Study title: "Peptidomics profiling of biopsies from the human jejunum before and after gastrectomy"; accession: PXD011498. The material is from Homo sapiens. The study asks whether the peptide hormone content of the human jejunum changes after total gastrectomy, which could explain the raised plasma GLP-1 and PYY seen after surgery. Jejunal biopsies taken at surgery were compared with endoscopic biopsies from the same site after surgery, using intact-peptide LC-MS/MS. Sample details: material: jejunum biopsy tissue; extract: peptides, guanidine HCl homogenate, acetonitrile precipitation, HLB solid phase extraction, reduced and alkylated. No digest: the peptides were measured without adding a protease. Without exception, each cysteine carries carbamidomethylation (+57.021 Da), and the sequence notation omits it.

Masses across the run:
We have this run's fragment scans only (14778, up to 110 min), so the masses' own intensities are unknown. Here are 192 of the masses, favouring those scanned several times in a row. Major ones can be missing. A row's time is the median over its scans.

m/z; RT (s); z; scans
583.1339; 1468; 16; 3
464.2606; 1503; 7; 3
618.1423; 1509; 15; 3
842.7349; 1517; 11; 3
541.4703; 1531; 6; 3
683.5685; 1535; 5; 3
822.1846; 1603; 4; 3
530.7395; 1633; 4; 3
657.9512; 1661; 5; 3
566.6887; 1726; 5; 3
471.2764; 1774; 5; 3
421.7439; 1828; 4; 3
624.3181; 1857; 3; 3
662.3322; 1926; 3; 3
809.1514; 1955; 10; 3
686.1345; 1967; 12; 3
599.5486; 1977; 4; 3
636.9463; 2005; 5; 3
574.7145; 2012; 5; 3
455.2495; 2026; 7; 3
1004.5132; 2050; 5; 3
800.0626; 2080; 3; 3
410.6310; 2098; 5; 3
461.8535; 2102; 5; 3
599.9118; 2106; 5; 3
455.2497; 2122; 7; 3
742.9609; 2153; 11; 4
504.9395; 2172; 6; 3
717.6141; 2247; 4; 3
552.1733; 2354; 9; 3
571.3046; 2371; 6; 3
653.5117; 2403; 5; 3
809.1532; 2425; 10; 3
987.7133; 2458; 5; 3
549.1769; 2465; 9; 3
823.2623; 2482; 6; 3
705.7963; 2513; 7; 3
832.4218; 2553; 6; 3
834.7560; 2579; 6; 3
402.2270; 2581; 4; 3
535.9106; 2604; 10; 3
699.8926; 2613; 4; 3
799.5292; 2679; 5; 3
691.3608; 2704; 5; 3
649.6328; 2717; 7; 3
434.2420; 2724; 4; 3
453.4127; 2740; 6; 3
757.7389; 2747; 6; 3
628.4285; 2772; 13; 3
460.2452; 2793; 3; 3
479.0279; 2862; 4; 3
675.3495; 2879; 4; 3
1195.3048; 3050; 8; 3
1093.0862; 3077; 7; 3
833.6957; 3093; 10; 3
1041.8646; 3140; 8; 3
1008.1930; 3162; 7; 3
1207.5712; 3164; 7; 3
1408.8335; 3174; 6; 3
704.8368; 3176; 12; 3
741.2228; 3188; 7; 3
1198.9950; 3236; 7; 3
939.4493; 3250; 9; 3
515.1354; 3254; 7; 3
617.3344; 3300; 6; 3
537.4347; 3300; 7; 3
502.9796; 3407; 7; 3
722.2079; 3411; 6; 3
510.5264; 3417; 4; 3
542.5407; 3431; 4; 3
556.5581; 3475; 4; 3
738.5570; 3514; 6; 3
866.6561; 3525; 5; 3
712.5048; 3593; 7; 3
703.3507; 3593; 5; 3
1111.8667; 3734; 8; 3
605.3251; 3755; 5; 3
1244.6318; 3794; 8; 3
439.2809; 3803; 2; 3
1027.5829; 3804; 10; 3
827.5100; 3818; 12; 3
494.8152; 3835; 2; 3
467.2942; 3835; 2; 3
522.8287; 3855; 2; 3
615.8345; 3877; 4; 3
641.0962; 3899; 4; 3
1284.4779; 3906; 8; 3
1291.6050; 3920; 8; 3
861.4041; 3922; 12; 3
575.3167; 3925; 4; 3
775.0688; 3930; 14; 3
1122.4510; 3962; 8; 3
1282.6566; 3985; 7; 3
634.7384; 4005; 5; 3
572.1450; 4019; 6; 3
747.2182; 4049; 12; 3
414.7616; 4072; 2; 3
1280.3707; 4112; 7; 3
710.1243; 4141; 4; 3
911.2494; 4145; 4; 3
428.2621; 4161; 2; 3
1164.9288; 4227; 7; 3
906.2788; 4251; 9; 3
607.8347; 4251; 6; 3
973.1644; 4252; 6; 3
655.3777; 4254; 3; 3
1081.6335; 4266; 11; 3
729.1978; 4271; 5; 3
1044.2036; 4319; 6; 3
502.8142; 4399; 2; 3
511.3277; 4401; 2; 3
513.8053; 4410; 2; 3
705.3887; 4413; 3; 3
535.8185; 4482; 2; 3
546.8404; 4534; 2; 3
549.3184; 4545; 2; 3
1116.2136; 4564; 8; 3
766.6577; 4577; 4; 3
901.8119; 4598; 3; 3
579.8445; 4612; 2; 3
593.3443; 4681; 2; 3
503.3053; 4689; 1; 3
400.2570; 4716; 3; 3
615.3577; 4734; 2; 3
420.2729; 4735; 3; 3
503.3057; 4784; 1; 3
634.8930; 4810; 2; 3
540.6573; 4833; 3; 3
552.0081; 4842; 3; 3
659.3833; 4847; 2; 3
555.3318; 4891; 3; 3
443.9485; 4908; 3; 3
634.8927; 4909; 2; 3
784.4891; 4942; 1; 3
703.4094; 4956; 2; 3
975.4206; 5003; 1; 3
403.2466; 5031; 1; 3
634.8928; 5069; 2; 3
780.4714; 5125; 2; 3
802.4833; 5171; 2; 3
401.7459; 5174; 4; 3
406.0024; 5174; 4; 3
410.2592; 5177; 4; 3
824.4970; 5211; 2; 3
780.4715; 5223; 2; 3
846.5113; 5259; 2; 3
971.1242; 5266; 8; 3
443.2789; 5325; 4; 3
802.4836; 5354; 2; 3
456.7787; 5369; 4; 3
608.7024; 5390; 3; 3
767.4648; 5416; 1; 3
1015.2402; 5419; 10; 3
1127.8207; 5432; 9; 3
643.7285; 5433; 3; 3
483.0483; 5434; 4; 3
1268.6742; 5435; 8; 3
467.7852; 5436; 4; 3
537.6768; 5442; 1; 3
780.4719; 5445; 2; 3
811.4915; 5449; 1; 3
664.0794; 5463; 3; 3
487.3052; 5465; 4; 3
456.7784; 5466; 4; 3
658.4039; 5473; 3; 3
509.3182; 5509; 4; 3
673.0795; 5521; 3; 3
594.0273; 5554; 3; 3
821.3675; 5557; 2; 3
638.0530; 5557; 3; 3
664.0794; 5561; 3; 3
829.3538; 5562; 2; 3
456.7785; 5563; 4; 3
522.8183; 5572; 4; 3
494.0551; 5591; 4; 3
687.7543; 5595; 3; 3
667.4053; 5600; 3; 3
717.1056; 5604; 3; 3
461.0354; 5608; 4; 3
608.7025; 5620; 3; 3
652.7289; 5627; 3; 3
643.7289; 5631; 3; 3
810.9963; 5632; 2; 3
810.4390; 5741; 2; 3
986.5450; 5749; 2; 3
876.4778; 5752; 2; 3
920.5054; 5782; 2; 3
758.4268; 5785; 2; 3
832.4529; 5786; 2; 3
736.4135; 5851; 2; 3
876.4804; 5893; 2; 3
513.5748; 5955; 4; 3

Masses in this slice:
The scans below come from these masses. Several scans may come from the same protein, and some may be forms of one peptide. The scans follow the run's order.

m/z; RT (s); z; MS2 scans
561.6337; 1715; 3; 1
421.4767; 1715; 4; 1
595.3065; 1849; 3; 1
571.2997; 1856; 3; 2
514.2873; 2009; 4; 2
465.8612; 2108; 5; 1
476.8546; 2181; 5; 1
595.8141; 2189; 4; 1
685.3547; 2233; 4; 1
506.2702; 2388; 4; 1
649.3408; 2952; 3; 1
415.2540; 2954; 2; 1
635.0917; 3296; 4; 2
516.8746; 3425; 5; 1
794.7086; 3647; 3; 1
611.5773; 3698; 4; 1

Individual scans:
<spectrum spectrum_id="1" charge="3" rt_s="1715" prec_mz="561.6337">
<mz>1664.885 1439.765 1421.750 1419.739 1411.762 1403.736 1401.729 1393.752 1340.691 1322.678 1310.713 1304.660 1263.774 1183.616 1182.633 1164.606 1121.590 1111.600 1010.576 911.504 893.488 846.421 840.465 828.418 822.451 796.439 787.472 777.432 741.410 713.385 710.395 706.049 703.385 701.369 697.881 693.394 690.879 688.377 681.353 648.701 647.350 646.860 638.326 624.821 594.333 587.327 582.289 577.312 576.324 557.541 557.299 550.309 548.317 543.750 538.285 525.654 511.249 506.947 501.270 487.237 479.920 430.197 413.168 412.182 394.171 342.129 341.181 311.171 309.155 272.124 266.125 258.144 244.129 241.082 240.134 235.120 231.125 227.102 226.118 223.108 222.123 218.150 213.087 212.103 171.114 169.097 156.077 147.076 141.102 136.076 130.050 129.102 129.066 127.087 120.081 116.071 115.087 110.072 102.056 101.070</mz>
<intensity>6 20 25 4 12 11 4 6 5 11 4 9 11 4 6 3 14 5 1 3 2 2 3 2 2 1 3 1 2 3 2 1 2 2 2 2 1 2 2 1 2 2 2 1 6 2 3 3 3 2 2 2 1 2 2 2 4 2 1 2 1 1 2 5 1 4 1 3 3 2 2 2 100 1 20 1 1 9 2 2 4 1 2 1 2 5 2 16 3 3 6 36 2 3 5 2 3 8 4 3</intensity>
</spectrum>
What each peak is: y1 +Q = 147.08 | y2 +P = 244.13 | y13²⁺ = 713.39 | y14²⁺ +K = 777.43 | b2 +EK = 258.14 | b4 +GD = 430.20 | b8 = 846.42 | b10 +KH = 1111.60 | b12 +QT = 1340.69 | b13 +V = 1439.77 | y1-H2O = 129.07 | y1-NH3 = 130.05 | y2-H2O = 226.12 | y2-NH3 = 227.10 | b2-H2O = 240.13 | b4-H2O = 412.18 | b4-NH3 = 413.17 | b5-H2O = 511.25 | b6-H2O = 582.29 | b8-H2O = 828.42 | b12-H2O = 1322.68 | b13-H2O = 1421.75 | a1 = 102.06 | a13 = 1411.76 | int. VA = 171.11 | int. HQ = 266.13 | int. GDV = 272.12 | immonium Q = 101.07 | immonium H = 110.07 | immonium F = 120.08
What it could be:
- EKGDVAFVKHQTVPQ	very high, 99%
Source protein: Serotransferrin (TF, P02787)

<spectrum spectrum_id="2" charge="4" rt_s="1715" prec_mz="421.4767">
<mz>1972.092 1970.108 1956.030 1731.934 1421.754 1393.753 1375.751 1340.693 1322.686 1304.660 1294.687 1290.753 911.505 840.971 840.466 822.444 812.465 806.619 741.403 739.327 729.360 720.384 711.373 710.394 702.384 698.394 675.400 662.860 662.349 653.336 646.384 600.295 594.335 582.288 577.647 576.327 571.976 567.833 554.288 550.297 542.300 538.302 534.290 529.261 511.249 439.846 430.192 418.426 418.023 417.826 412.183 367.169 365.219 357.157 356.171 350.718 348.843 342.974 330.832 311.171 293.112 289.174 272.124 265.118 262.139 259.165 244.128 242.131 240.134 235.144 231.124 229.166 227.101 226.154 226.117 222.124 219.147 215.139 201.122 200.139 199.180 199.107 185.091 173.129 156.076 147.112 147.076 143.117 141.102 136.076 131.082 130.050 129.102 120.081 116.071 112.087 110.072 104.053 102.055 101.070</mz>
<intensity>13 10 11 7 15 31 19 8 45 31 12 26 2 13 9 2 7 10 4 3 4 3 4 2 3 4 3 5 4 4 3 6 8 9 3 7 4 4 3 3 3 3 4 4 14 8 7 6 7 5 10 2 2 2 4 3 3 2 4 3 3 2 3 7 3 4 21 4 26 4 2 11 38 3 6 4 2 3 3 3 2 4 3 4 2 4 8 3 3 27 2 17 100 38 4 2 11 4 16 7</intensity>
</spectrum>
Same neutral mass as scan 1, at another charge and at about the same time. The peaks in common include scan 1's b4, b12, y1 and y2.
What each peak is: y1 +Q = 147.08 | y2 +P = 244.13 | y9²⁺ = 542.30 | b4 = 430.19 | b5 +V = 529.26 | b6 +A = 600.30 | b12 = 1340.69 | b13²⁺ +V = 720.38 | y1-NH3 = 130.05 | y2-H2O = 226.12 | y2-NH3 = 227.10 | y5-H2O = 554.29 | b2-H2O = 240.13 | b4-H2O = 412.18 | b5-H2O = 511.25 | b6-H2O = 582.29 | b7-H2O = 729.36 | b12-H2O = 1322.69 | b13-H2O = 1421.75 | b13-H2O²⁺ = 711.37 | a1 = 102.06 | int. GDV = 272.12 | int. HQT = 367.17 | immonium Q = 101.07 | immonium H = 110.07 | immonium F = 120.08
What it could be:
- EKGDVAFVKHQTVPQ	high, 90%
Source protein: Serotransferrin (TF, P02787)

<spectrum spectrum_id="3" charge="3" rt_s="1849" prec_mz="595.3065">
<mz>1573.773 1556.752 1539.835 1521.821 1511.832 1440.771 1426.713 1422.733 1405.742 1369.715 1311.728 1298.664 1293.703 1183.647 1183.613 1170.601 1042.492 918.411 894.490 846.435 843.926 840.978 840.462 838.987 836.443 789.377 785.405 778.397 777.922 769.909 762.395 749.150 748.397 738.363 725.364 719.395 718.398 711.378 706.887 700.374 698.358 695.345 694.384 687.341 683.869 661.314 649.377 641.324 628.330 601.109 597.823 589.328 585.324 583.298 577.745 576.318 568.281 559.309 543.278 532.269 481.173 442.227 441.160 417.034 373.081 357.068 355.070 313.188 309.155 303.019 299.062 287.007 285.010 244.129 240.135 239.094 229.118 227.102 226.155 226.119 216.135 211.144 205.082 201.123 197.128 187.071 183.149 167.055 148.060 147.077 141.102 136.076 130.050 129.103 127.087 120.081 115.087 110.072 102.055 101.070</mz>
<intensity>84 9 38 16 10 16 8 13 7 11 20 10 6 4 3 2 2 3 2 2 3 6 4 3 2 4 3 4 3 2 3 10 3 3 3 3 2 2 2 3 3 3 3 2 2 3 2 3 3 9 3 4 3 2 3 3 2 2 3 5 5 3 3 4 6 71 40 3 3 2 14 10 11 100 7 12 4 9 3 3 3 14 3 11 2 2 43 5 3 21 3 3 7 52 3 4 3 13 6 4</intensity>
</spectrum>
What each peak is: y1 +E = 148.06 | y2 +G = 205.08 | y5 +KQA = 532.27 | y6 +E = 661.31 | y7 +Q = 789.38 | y8 +E = 918.41 | y12²⁺ = 695.35 | y14 +PS = 1573.77 | y15²⁺ +L = 843.93 | b2 +PL = 211.14 | y1-H2O = 130.05 | y2-H2O = 187.07 | y14-NH3 = 1556.75 | a2 = 183.15 | int. PSK = 313.19 | int. PSKE = 442.23 | int. PSKET = 543.28 | immonium Q = 101.07 | immonium E = 102.06
What it could be:
- PLPSKETIEQEKQAGE	high, 95%
Source protein: Thymosin beta-4 (TMSB4X, P62328)

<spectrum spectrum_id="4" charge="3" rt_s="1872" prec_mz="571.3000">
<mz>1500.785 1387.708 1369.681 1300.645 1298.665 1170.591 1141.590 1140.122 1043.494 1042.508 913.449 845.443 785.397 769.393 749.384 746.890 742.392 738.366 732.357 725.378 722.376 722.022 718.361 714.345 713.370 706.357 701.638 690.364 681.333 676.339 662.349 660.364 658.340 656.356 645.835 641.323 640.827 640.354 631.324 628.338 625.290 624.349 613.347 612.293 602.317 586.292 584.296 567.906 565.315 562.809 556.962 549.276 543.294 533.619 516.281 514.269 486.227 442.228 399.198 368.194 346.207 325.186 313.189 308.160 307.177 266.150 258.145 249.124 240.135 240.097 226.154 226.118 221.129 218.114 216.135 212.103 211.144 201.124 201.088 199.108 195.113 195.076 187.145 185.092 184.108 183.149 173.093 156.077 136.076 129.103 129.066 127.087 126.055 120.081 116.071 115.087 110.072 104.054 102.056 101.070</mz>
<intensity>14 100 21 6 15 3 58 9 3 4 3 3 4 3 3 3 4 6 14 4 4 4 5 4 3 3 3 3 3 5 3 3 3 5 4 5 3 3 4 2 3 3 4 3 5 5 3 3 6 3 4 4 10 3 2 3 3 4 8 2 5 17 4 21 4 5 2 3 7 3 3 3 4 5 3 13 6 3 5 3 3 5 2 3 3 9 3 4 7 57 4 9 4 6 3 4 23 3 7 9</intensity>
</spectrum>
What each peak is: y2 +QA = 218.11 | y3 +K = 346.21 | y6 +EQE = 732.36 | y7 +I = 845.44 | y10²⁺ +KET = 602.32 | y11²⁺ +S = 645.84 | y12 +P = 1387.71 | y13 +L = 1500.79 | b2 +NP = 212.10 | b3 +L = 325.19 | y2-NH3 = 201.09 | y5-NH3 = 586.29 | y6-H2O = 714.35 | y12-H2O = 1369.68 | y13-NH3²⁺ = 742.39 | b2-NH3 = 195.08 | b3-H2O = 307.18 | b3-NH3 = 308.16 | b7-NH3 = 749.38 | a2 = 184.11 | int. PSK = 313.19 | int. PSKE = 442.23 | immonium Q = 101.07 | immonium E = 102.06
What it could be:
- NPLPSKETIEQEKQA	very high, 99%
Source protein: Thymosin beta-4 (TMSB4X, P62328)

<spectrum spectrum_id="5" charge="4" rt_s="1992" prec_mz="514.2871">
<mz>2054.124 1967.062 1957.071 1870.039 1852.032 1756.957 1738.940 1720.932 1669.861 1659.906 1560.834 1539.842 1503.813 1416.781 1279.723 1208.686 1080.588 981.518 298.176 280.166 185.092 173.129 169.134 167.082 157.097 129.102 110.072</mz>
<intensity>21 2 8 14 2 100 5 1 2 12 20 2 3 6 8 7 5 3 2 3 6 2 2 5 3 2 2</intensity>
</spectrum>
What each peak is: y9 = 981.52 | y10 +V = 1080.59 | y11 +K = 1208.69 | y12 +A = 1279.72 | y13 +H = 1416.78 | y14 +S = 1503.81 | y15 +G = 1560.83 | y16 +V = 1659.91 | y17 +P = 1756.96 | y18 +L = 1870.04 | y19 +S = 1957.07 | b2 +PS = 185.09 | b3 +L = 298.18 | y17-H2O = 1738.94 | y18-H2O = 1852.03 | b2-H2O = 167.08 | b3-H2O = 280.17 | a2 = 157.10 | parent = 2054.12 | immonium H = 110.07
What it could be:
- PSLPVGSHAKVSSPQPRGPR	very high, 99%
Source protein: Gastric inhibitory polypeptide (GIP, P09681)

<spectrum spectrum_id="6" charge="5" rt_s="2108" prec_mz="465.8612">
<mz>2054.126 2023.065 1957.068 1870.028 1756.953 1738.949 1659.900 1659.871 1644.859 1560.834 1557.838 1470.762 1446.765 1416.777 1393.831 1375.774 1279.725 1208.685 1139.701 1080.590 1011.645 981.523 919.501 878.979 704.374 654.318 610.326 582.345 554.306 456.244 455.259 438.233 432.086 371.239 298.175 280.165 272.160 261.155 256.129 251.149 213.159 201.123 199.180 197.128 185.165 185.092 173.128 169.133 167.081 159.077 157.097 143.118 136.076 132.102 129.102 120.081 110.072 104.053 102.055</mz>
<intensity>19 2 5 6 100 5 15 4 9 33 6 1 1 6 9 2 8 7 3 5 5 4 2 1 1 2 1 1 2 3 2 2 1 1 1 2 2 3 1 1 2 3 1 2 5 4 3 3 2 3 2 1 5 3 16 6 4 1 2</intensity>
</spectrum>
Against scan 5, this peptide measures about 271.15 Da heavier. The peaks in common include scan 5's y11, y12, y13, y15, y16, y17, y18 and y19. Moved by the same mass: that scan's b2 to 456.24 (b5 here).
What each peak is: y5 = 582.35 | y9 = 981.52 | y10 +V = 1080.59 | y11 +K = 1208.69 | y12 +A = 1279.73 | y13 +H = 1416.78 | y15 +GS = 1560.83 | y16 +V = 1659.90 | y17 +P = 1756.95 | y17²⁺ = 878.98 | y18 +L = 1870.03 | y19 +S = 1957.07 | b2 +SA = 159.08 | b3 +L = 272.16 | b5 +PS = 456.24 | b21 = 2054.13 | y17-H2O = 1738.95 | b5-H2O = 438.23 | int. VG-CO = 129.10 | int. VG = 157.10 | int. PS-H2O = 167.08 | int. PV-CO = 169.13 | int. SL-CO = 173.13 | int. PS = 185.09 | int. PV = 197.13 | int. SL = 201.12 | int. LPS-H2O = 280.17 | int. LPS = 298.18 | immonium H = 110.07
What it could be:
- SALPSLPVGSHAKVSSPQPRGPR	very high, 99%
Source protein: Gastric inhibitory polypeptide (GIP, P09681)

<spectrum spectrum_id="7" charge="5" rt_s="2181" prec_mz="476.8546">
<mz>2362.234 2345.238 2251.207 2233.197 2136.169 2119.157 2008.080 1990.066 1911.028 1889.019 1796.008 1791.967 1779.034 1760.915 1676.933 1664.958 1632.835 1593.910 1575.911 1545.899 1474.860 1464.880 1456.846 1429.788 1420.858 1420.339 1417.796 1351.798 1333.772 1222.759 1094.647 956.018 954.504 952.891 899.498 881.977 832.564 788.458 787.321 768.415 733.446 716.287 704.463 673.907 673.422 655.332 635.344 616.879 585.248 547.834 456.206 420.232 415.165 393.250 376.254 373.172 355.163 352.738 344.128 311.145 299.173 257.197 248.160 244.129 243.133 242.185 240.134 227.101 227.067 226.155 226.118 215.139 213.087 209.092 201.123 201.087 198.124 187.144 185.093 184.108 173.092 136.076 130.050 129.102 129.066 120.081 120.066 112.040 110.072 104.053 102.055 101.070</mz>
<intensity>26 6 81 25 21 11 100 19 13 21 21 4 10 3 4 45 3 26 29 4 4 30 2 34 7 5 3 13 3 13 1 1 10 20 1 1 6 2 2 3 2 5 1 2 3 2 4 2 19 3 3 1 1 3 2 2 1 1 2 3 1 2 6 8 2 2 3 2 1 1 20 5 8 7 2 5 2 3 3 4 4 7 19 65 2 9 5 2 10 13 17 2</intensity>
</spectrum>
What each peak is: y1 +T = 120.07 | y2 +K = 248.16 | y3 +K = 376.25 | y6 +SKL = 704.46 | y6²⁺ = 352.74 | y7 +K = 832.56 | y9 +FD = 1094.65 | y9²⁺ = 547.83 | y10 +K = 1222.76 | y11 +E = 1351.80 | y12 +I = 1464.88 | y13 +E = 1593.91 | y14 +A = 1664.96 | y15 +M = 1796.01 | y16 +D = 1911.03 | y16²⁺ = 956.02 | y17 +P = 2008.08 | y18 +K = 2136.17 | y19 +D = 2251.21 | b1 +[Acetyl]-S = 130.05 | b3 +DK = 373.17 | b5 +PD = 585.25 | b6 +M = 716.29 | b7 +A = 787.32 | y11-H2O = 1333.77 | y13-H2O = 1575.91 | y13-H2O²⁺ = 788.46 | y17-H2O = 1990.07 | y18-NH3 = 2119.16 | y19-H2O = 2233.20 | b2-H2O = 227.07 | b3-H2O = 355.16 | b4-NH3²⁺ = 227.10 | a1 = 102.06 | int. AE-CO = 173.09 | int. PD-CO = 185.09 | int. AE = 201.09 | int. PD = 213.09 | int. EI-CO = 215.14 | int. KP = 226.16 | int. KL = 242.19 | int. EI = 243.13 | int. DK = 244.13 | int. KK = 257.20 | int. PDM = 344.13 | int. PDMA = 415.17 | immonium M = 104.05 | immonium F = 120.08
What it could be:
- [Acetyl]-SDKPDMAEIEKFDKSKLKKT	very high, 99%
Source protein: Thymosin beta-4 (TMSB4X, P62328)

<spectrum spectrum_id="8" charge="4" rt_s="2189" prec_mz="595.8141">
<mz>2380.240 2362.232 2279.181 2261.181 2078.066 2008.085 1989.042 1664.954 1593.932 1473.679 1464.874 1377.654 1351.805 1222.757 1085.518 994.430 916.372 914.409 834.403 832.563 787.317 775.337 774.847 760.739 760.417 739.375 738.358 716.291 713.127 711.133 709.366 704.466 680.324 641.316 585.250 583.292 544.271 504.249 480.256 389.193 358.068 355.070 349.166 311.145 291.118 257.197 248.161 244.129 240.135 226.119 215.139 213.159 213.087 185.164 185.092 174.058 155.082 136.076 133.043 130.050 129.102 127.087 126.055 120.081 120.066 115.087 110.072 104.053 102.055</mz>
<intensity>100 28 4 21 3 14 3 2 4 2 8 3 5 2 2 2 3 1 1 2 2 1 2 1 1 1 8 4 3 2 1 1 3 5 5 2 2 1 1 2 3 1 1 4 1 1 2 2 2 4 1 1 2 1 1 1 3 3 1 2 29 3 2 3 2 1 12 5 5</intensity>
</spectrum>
The same neutral mass as scan 7, at another charge and at about the same time. The peaks in common include scan 7's y6, y7, y10, y11, y12, y13, y14 and y17.
What each peak is: y1 +T = 120.07 | y2 +K = 248.16 | y6 = 704.47 | y7 +K = 832.56 | y10 +KFD = 1222.76 | y11 +E = 1351.81 | y12 +I = 1464.87 | y13 +E = 1593.93 | y14 +A = 1664.95 | y17 +PDM = 2008.09 | b1 +[Acetyl]-S = 130.05 | b5 = 585.25 | b6 +M = 716.29 | b7 +A = 787.32 | b8 +E = 916.37 | b13²⁺ = 774.85 | b19 = 2261.18 | a1 = 102.06 | parent = 2380.24 | immonium M = 104.05 | immonium F = 120.08
What it could be:
- [Acetyl]-SDKPDMAEIEKFDKSKLKKT	very high, 99%
Source protein: Thymosin beta-4 (TMSB4X, P62328)

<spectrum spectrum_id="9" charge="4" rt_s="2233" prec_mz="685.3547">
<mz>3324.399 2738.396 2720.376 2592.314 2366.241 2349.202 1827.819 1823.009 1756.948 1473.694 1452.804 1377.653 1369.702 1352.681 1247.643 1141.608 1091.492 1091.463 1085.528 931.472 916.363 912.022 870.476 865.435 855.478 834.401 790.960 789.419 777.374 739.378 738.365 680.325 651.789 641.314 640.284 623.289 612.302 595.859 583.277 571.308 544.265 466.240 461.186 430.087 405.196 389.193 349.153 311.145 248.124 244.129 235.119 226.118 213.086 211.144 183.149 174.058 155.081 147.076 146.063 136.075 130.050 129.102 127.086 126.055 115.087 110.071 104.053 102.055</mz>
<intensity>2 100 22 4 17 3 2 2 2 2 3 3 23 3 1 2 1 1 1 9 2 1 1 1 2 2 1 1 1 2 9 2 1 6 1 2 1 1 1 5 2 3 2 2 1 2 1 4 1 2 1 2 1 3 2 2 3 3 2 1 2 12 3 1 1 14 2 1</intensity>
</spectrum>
Compared with scan 7, this peptide measures about 358.15 Da heavier. The peaks in common include that scan's b1. Shifted by that mass: scan 7's y9 to 1452.80 (y12 here), y12 to 1823.01 (y15 here), y17 to 2366.24 (y20 here).
What each peak is: y1 +Q = 147.08 | y2 +T = 248.12 | y10²⁺ = 595.86 | y12 +FD = 1452.80 | y13²⁺ +K = 790.96 | y14²⁺ +E = 855.48 | y15 +I = 1823.01 | y15²⁺ = 912.02 | y20 = 2366.24 | y20³⁺ = 789.42 | y21²⁺ +K = 1247.64 | b1 +[Acetyl]-S = 130.05 | b8 = 916.36 | b22 = 2592.31 | y4-NH3 = 461.19 | y20-NH3 = 2349.20 | a1 = 102.06 | parent²⁺ = 1369.70 | parent = 2738.40 | immonium M = 104.05
What it could be:
- [Acetyl]-SDKPDMAEIEKFDKSKLKKTETQ	high, 90%
Source protein: Thymosin beta-4 (TMSB4X, P62328)

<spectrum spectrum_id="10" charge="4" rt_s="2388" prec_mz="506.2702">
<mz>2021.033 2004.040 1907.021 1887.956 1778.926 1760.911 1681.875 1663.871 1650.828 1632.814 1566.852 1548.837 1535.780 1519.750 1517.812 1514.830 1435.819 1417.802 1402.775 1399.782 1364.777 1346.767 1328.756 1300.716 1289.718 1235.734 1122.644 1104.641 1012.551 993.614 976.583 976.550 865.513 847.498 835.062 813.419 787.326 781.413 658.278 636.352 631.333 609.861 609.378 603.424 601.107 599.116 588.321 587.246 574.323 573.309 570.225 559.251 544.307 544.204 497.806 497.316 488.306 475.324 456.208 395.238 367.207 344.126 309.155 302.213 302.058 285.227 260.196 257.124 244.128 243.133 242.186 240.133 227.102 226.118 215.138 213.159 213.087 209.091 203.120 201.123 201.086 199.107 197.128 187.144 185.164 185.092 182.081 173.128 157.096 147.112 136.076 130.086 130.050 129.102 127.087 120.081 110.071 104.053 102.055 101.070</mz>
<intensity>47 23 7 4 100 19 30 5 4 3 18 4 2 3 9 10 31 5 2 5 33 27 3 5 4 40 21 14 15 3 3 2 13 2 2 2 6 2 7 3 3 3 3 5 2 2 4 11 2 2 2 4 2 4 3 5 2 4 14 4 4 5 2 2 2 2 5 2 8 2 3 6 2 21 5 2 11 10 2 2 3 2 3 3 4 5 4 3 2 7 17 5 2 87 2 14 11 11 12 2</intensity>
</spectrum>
What each peak is: y1 +K = 147.11 | y2 +L = 260.20 | y4 +SK = 475.32 | y5 +K = 603.42 | y5²⁺ = 302.21 | y7 +FD = 865.51 | y8 +K = 993.61 | y8²⁺ = 497.32 | y9 +E = 1122.64 | y10 +I = 1235.73 | y11 +E = 1364.78 | y12 +A = 1435.82 | y13 +M = 1566.85 | y14 +D = 1681.88 | y15 +P = 1778.93 | y16 +K = 1907.02 | y16³⁺ = 636.35 | b2 +DK = 244.13 | b4 +PD = 456.21 | b5 +M = 587.25 | b6 +A = 658.28 | b7 +E = 787.33 | y1-H2O = 129.10 | y1-NH3 = 130.09 | y2-H2O = 242.19 | y7-H2O = 847.50 | y8-NH3 = 976.58 | y8-H2O²⁺ = 488.31 | y9-H2O = 1104.64 | y10-NH3²⁺ = 609.86 | y11-H2O = 1346.77 | y12-H2O = 1417.80 | y13-H2O = 1548.84 | y14-H2O = 1663.87 | y15-H2O = 1760.91 | b2-H2O = 226.12 | b2-NH3 = 227.10 | b5-NH3 = 570.23 | a5 = 559.25 | int. PD-CO = 185.09 | int. AE = 201.09 | int. PD = 213.09 | int. EI-CO = 215.14 | int. EI = 243.13 | int. PDM = 344.13 | int. PDMAE = 544.20 | immonium E = 102.06 | immonium M = 104.05 | immonium F = 120.08
What it could be:
- DKPDMAEIEKFDKSKLK	very high, 99%
Source protein: Thymosin beta-4 (TMSB4X, P62328)

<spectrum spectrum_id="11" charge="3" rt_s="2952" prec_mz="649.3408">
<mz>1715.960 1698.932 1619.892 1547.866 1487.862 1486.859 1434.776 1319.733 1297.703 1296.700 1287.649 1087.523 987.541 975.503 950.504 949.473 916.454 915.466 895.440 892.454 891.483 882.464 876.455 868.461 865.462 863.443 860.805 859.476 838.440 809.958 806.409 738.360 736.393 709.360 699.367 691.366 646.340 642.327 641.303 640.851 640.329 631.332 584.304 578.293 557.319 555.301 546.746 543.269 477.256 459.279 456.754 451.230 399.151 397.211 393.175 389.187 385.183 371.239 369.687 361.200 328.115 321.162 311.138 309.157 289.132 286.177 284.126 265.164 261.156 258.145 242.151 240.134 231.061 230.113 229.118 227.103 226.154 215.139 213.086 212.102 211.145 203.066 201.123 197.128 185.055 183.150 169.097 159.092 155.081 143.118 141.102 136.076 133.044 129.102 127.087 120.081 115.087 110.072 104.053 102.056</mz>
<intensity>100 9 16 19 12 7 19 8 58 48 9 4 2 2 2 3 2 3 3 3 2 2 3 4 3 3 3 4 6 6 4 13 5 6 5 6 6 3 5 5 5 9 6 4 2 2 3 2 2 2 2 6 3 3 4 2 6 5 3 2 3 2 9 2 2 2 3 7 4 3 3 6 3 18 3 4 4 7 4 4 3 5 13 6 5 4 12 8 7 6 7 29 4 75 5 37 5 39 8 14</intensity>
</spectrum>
What each peak is: y2 +PN = 230.11 | y3 +Y = 393.18 | y5 +GK = 578.29 | y6 +L = 691.37 | y11 = 1319.73 | y12 +D = 1434.78 | y13 +I = 1547.87 | y14²⁺ +A = 809.96 | y15 +P = 1715.96 | b2 +DD = 231.06 | b3 +P = 328.12 | b4 +A = 399.15 | y2-H2O = 212.10 | y2-NH3 = 213.09 | y15-NH3 = 1698.93 | a2 = 203.07 | int. DPA = 284.13 | immonium C(cam) = 133.04 | immonium Y = 136.08
What it could be:
- DDPAIDVCKKLLGKYPN	very high, 99%
Source protein: Ceramide glucosyltransferase (UGCG, Q16739)

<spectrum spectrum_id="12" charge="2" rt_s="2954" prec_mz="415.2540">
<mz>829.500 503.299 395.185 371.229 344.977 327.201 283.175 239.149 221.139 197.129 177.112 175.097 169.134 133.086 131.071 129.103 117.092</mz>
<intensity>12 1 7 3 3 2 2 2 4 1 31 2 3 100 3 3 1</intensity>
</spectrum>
What each peak is: none made
What it could be: none found

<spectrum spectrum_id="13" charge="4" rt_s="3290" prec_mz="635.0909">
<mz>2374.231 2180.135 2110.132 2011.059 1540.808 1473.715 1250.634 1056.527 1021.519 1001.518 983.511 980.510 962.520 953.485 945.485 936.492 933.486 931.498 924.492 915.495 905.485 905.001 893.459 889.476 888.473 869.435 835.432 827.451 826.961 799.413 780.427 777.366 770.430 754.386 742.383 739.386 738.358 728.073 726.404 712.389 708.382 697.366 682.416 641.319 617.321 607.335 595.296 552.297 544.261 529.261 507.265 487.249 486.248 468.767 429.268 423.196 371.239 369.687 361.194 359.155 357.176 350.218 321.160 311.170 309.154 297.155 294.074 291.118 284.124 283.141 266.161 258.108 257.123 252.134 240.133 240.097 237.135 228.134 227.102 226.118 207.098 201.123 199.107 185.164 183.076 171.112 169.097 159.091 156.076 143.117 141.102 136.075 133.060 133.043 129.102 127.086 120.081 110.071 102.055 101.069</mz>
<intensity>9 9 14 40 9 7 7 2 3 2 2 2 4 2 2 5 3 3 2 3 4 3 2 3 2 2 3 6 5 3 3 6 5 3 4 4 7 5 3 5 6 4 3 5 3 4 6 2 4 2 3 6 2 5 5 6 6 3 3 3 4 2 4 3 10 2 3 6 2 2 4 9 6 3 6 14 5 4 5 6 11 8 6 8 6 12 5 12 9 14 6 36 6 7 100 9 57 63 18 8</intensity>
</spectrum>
What each peak is: y2 +ST = 207.10 | y8²⁺ = 468.77 | y14²⁺ = 826.96 | y16²⁺ +GV = 905.00 | y17²⁺ +D = 962.52 | y18 +S = 2011.06 | y19 +V = 2110.13 | b3 +[Acetyl]-ASG = 258.11 | b4 +V = 357.18 | b19²⁺ = 980.51 | y1-H2O = 102.06 | y12-H2O²⁺ = 697.37 | b2-H2O = 183.08 | b3-H2O = 240.10 | int. GVA = 228.13 | int. VSDG = 359.16 | immonium F = 120.08
What it could be:
- [Acetyl]-ASGVAVSDGVIKVFNDMKVRKSST	high, 90%
Source protein: Cofilin-1 (CFL1, P23528)

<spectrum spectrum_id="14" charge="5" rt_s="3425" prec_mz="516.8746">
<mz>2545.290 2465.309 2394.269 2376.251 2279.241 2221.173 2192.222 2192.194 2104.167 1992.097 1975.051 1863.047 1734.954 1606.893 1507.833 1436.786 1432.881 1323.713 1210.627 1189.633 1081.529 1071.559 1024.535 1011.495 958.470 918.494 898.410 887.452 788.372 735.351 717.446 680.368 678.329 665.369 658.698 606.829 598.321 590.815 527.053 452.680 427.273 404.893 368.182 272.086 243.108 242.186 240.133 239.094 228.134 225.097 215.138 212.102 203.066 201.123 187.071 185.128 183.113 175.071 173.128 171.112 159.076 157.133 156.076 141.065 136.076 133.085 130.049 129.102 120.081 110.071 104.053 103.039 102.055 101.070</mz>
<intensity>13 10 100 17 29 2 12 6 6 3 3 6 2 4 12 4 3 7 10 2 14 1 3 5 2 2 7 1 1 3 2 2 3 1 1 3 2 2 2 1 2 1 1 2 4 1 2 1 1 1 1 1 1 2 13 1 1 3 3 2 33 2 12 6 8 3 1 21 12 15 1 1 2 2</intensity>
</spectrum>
What each peak is: y1 +H = 156.08 | y2 +S = 243.11 | y6 = 678.33 | y7 +G = 735.35 | y7²⁺ = 368.18 | y8 +Y = 898.41 | y9 +L = 1011.50 | y11 +KA = 1210.63 | y12 +L = 1323.71 | y13 +L = 1436.79 | y14 +A = 1507.83 | y15 +V = 1606.89 | y16 +Q = 1734.95 | y17 +K = 1863.05 | y18 +E = 1992.10 | y20 +SI = 2192.22 | y21 +S = 2279.24 | y22 +D = 2394.27 | y23 +A = 2465.31 | b2 +DA = 187.07 | y2-H2O = 225.10 | y22-H2O = 2376.25 | a2 = 159.08 | int. AL-CO = 157.13 | int. VA = 171.11 | int. SI-CO = 173.13 | int. SS = 175.07 | int. SI-H2O = 183.11 | int. AL = 185.13 | int. SI = 201.12 | int. DS = 203.07 | int. QV = 228.13 | int. LK = 242.19 | immonium Q = 101.07 | immonium E = 102.06 | immonium H = 110.07 | immonium Y = 136.08
What it could be:
- DADSSIEKQVALLKALYGHGQISH	very high, 99%
Source protein: Protachykinin-1 (TAC1, P20366)

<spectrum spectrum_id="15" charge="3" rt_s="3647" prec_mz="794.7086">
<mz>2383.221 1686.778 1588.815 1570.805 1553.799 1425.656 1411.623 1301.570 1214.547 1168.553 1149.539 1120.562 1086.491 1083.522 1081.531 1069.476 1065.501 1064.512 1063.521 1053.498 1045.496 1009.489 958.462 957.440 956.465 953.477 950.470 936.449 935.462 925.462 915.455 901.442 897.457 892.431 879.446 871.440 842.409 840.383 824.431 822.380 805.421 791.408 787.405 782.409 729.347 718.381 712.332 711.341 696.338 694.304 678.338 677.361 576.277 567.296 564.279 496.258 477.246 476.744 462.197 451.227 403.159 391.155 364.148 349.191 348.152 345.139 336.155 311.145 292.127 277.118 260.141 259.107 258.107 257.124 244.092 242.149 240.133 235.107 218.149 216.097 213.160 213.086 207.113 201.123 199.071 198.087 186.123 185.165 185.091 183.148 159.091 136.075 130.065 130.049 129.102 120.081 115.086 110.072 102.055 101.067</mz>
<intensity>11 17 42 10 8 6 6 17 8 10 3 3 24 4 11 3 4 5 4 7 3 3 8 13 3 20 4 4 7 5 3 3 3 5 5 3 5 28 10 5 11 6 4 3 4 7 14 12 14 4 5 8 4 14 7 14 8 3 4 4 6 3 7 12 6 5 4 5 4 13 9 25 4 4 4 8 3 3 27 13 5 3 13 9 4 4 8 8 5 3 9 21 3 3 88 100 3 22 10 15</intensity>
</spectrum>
What each peak is: y2 +KA = 218.15 | y3 +M = 349.19 | y4 +F = 496.26 | y5 +A = 567.30 | y6 +E = 696.34 | y8 +NF = 957.44 | y9 +E = 1086.49 | y10 +Q = 1214.55 | y11 +S = 1301.57 | y18²⁺ = 1053.50 | b1 +[Acetyl]-S = 130.05 | b2 +F = 277.12 | b3 +S = 364.15 | b6 +GKY = 712.33 | b7 +Q = 840.38 | b8 +L = 953.48 | b8²⁺ = 477.25 | b9 +Q = 1081.53 | b10 +S = 1168.55 | b12 +QE = 1425.66 | b14 +NF = 1686.78 | y2-NH3 = 201.12 | y6-H2O = 678.34 | y9-NH3 = 1069.48 | y12-H2O = 1411.62 | b2-H2O = 259.11 | b4-H2O = 403.16 | b6-NH3²⁺ = 348.15 | b7-H2O = 822.38 | b8-H2O = 935.46 | b8-NH3 = 936.45 | b9-H2O = 1063.52 | b9-NH3 = 1064.51 | b10-NH3²⁺ = 576.28 | a1 = 102.06 | a3 = 336.16 | int. GK = 186.12 | int. QS-H2O = 198.09 | int. FS-CO = 207.11 | int. QS = 216.10 | int. FS = 235.11 | int. QL = 242.15 | int. EN = 244.09 | int. QE = 258.11 | int. MK = 260.14 | int. YQ = 292.13 | int. SQE = 345.14 | int. NFEA = 462.20 | immonium F = 120.08 | immonium Y = 136.08
What it could be:
- [Acetyl]-SFSGKYQLQSQENFEAFMKA	very high, 99%
Source protein: Fatty acid-binding protein, liver (FABP1, P07148)

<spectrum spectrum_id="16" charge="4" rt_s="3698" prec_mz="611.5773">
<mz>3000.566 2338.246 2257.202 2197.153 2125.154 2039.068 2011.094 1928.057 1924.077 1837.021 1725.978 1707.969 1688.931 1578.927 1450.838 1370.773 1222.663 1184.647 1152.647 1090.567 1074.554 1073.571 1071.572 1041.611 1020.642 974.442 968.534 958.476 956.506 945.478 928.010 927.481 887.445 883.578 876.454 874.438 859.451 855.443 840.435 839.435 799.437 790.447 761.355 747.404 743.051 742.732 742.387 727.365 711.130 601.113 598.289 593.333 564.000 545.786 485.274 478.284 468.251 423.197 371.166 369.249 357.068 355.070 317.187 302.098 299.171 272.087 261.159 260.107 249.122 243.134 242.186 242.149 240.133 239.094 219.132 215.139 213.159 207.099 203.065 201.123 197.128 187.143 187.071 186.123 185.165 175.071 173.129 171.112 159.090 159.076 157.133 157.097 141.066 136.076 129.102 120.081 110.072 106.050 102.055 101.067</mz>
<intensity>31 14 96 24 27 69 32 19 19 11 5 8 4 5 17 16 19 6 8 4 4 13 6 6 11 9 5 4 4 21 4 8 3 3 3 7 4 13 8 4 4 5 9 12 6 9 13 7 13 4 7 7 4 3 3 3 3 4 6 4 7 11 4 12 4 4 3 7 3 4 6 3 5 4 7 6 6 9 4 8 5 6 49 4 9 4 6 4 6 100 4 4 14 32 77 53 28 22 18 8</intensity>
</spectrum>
Against scan 14, the neutral mass is about 137.06 Da lighter. The peaks in common include scan 14's b2. Moved by the same mass: that scan's y2 to 106.05 (y1 here), y7 to 598.29 (y6 here), y8 to 761.36 (y7 here), y9 to 874.44 (y8 here), y11 to 1073.57 (y10 here).
What each peak is: y1 +S = 106.05 | y2 +I = 219.13 | y6 = 598.29 | y7 +Y = 761.36 | y8 +L = 874.44 | y9 +A = 945.48 | y10 +K = 1073.57 | y13 +ALL = 1370.77 | y16 +KQV = 1725.98 | y17²⁺ +E = 928.01 | y21 = 2257.20 | b2 +DA = 187.07 | b3 +D = 302.10 | b9 = 974.44 | b21³⁺ = 742.39 | b22 +I = 2338.25 | y2-H2O = 201.12 | y9-H2O = 927.48 | y15-H2O²⁺ = 790.45 | y16-H2O = 1707.97 | y17-H2O = 1837.02 | y20-NH3 = 2125.15 | a2 = 159.08 | int. VA = 171.11 | int. SS = 175.07 | int. DS = 203.07 | int. IE-CO = 215.14 | int. QI = 242.15 | int. LK = 242.19 | int. IE = 243.13 | int. QVA = 299.17 | immonium E = 102.06 | immonium H = 110.07 | immonium Y = 136.08
What it could be:
- DADSSIEKQVALLKALYGHGQIS	very high, 99%
Source protein: Protachykinin-1 (TAC1, P20366)

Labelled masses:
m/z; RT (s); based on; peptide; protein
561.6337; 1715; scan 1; EKGDVAFVKHQTVPQ; TF
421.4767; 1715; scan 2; EKGDVAFVKHQTVPQ; TF
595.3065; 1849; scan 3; PLPSKETIEQEKQAGE; TMSB4X
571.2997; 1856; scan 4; NPLPSKETIEQEKQA; TMSB4X
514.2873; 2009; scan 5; PSLPVGSHAKVSSPQPRGPR; GIP
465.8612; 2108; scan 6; SALPSLPVGSHAKVSSPQPRGPR; GIP
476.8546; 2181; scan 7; [Acetyl]-SDKPDMAEIEKFDKSKLKKT; TMSB4X
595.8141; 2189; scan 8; [Acetyl]-SDKPDMAEIEKFDKSKLKKT; TMSB4X
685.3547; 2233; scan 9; [Acetyl]-SDKPDMAEIEKFDKSKLKKTETQ; TMSB4X
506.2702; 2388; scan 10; DKPDMAEIEKFDKSKLK; TMSB4X
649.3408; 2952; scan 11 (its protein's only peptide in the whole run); DDPAIDVCKKLLGKYPN; UGCG (rests on one peptide)
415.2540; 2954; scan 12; unknown; -
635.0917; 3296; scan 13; [Acetyl]-ASGVAVSDGVIKVFNDMKVRKSST; CFL1
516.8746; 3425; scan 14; DADSSIEKQVALLKALYGHGQISH; TAC1
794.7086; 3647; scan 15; [Acetyl]-SFSGKYQLQSQENFEAFMKA; FABP1
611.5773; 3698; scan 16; DADSSIEKQVALLKALYGHGQIS; TAC1

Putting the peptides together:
- Scans 3, 4, 7, 8, 9 and 10: 5 peptides of Thymosin beta-4 (TMSB4X, P62328). These scans cover residues 2-24 and 27-43 of its 44 residues.
- Scans 5 and 6: 2 peptides of Gastric inhibitory polypeptide (GIP, P09681). These scans cover residues 29-51 of its 153 residues.
- Scans 14 and 16: 2 peptides of Protachykinin-1 (TAC1, P20366). These scans cover residues 72-95 of its 129 residues.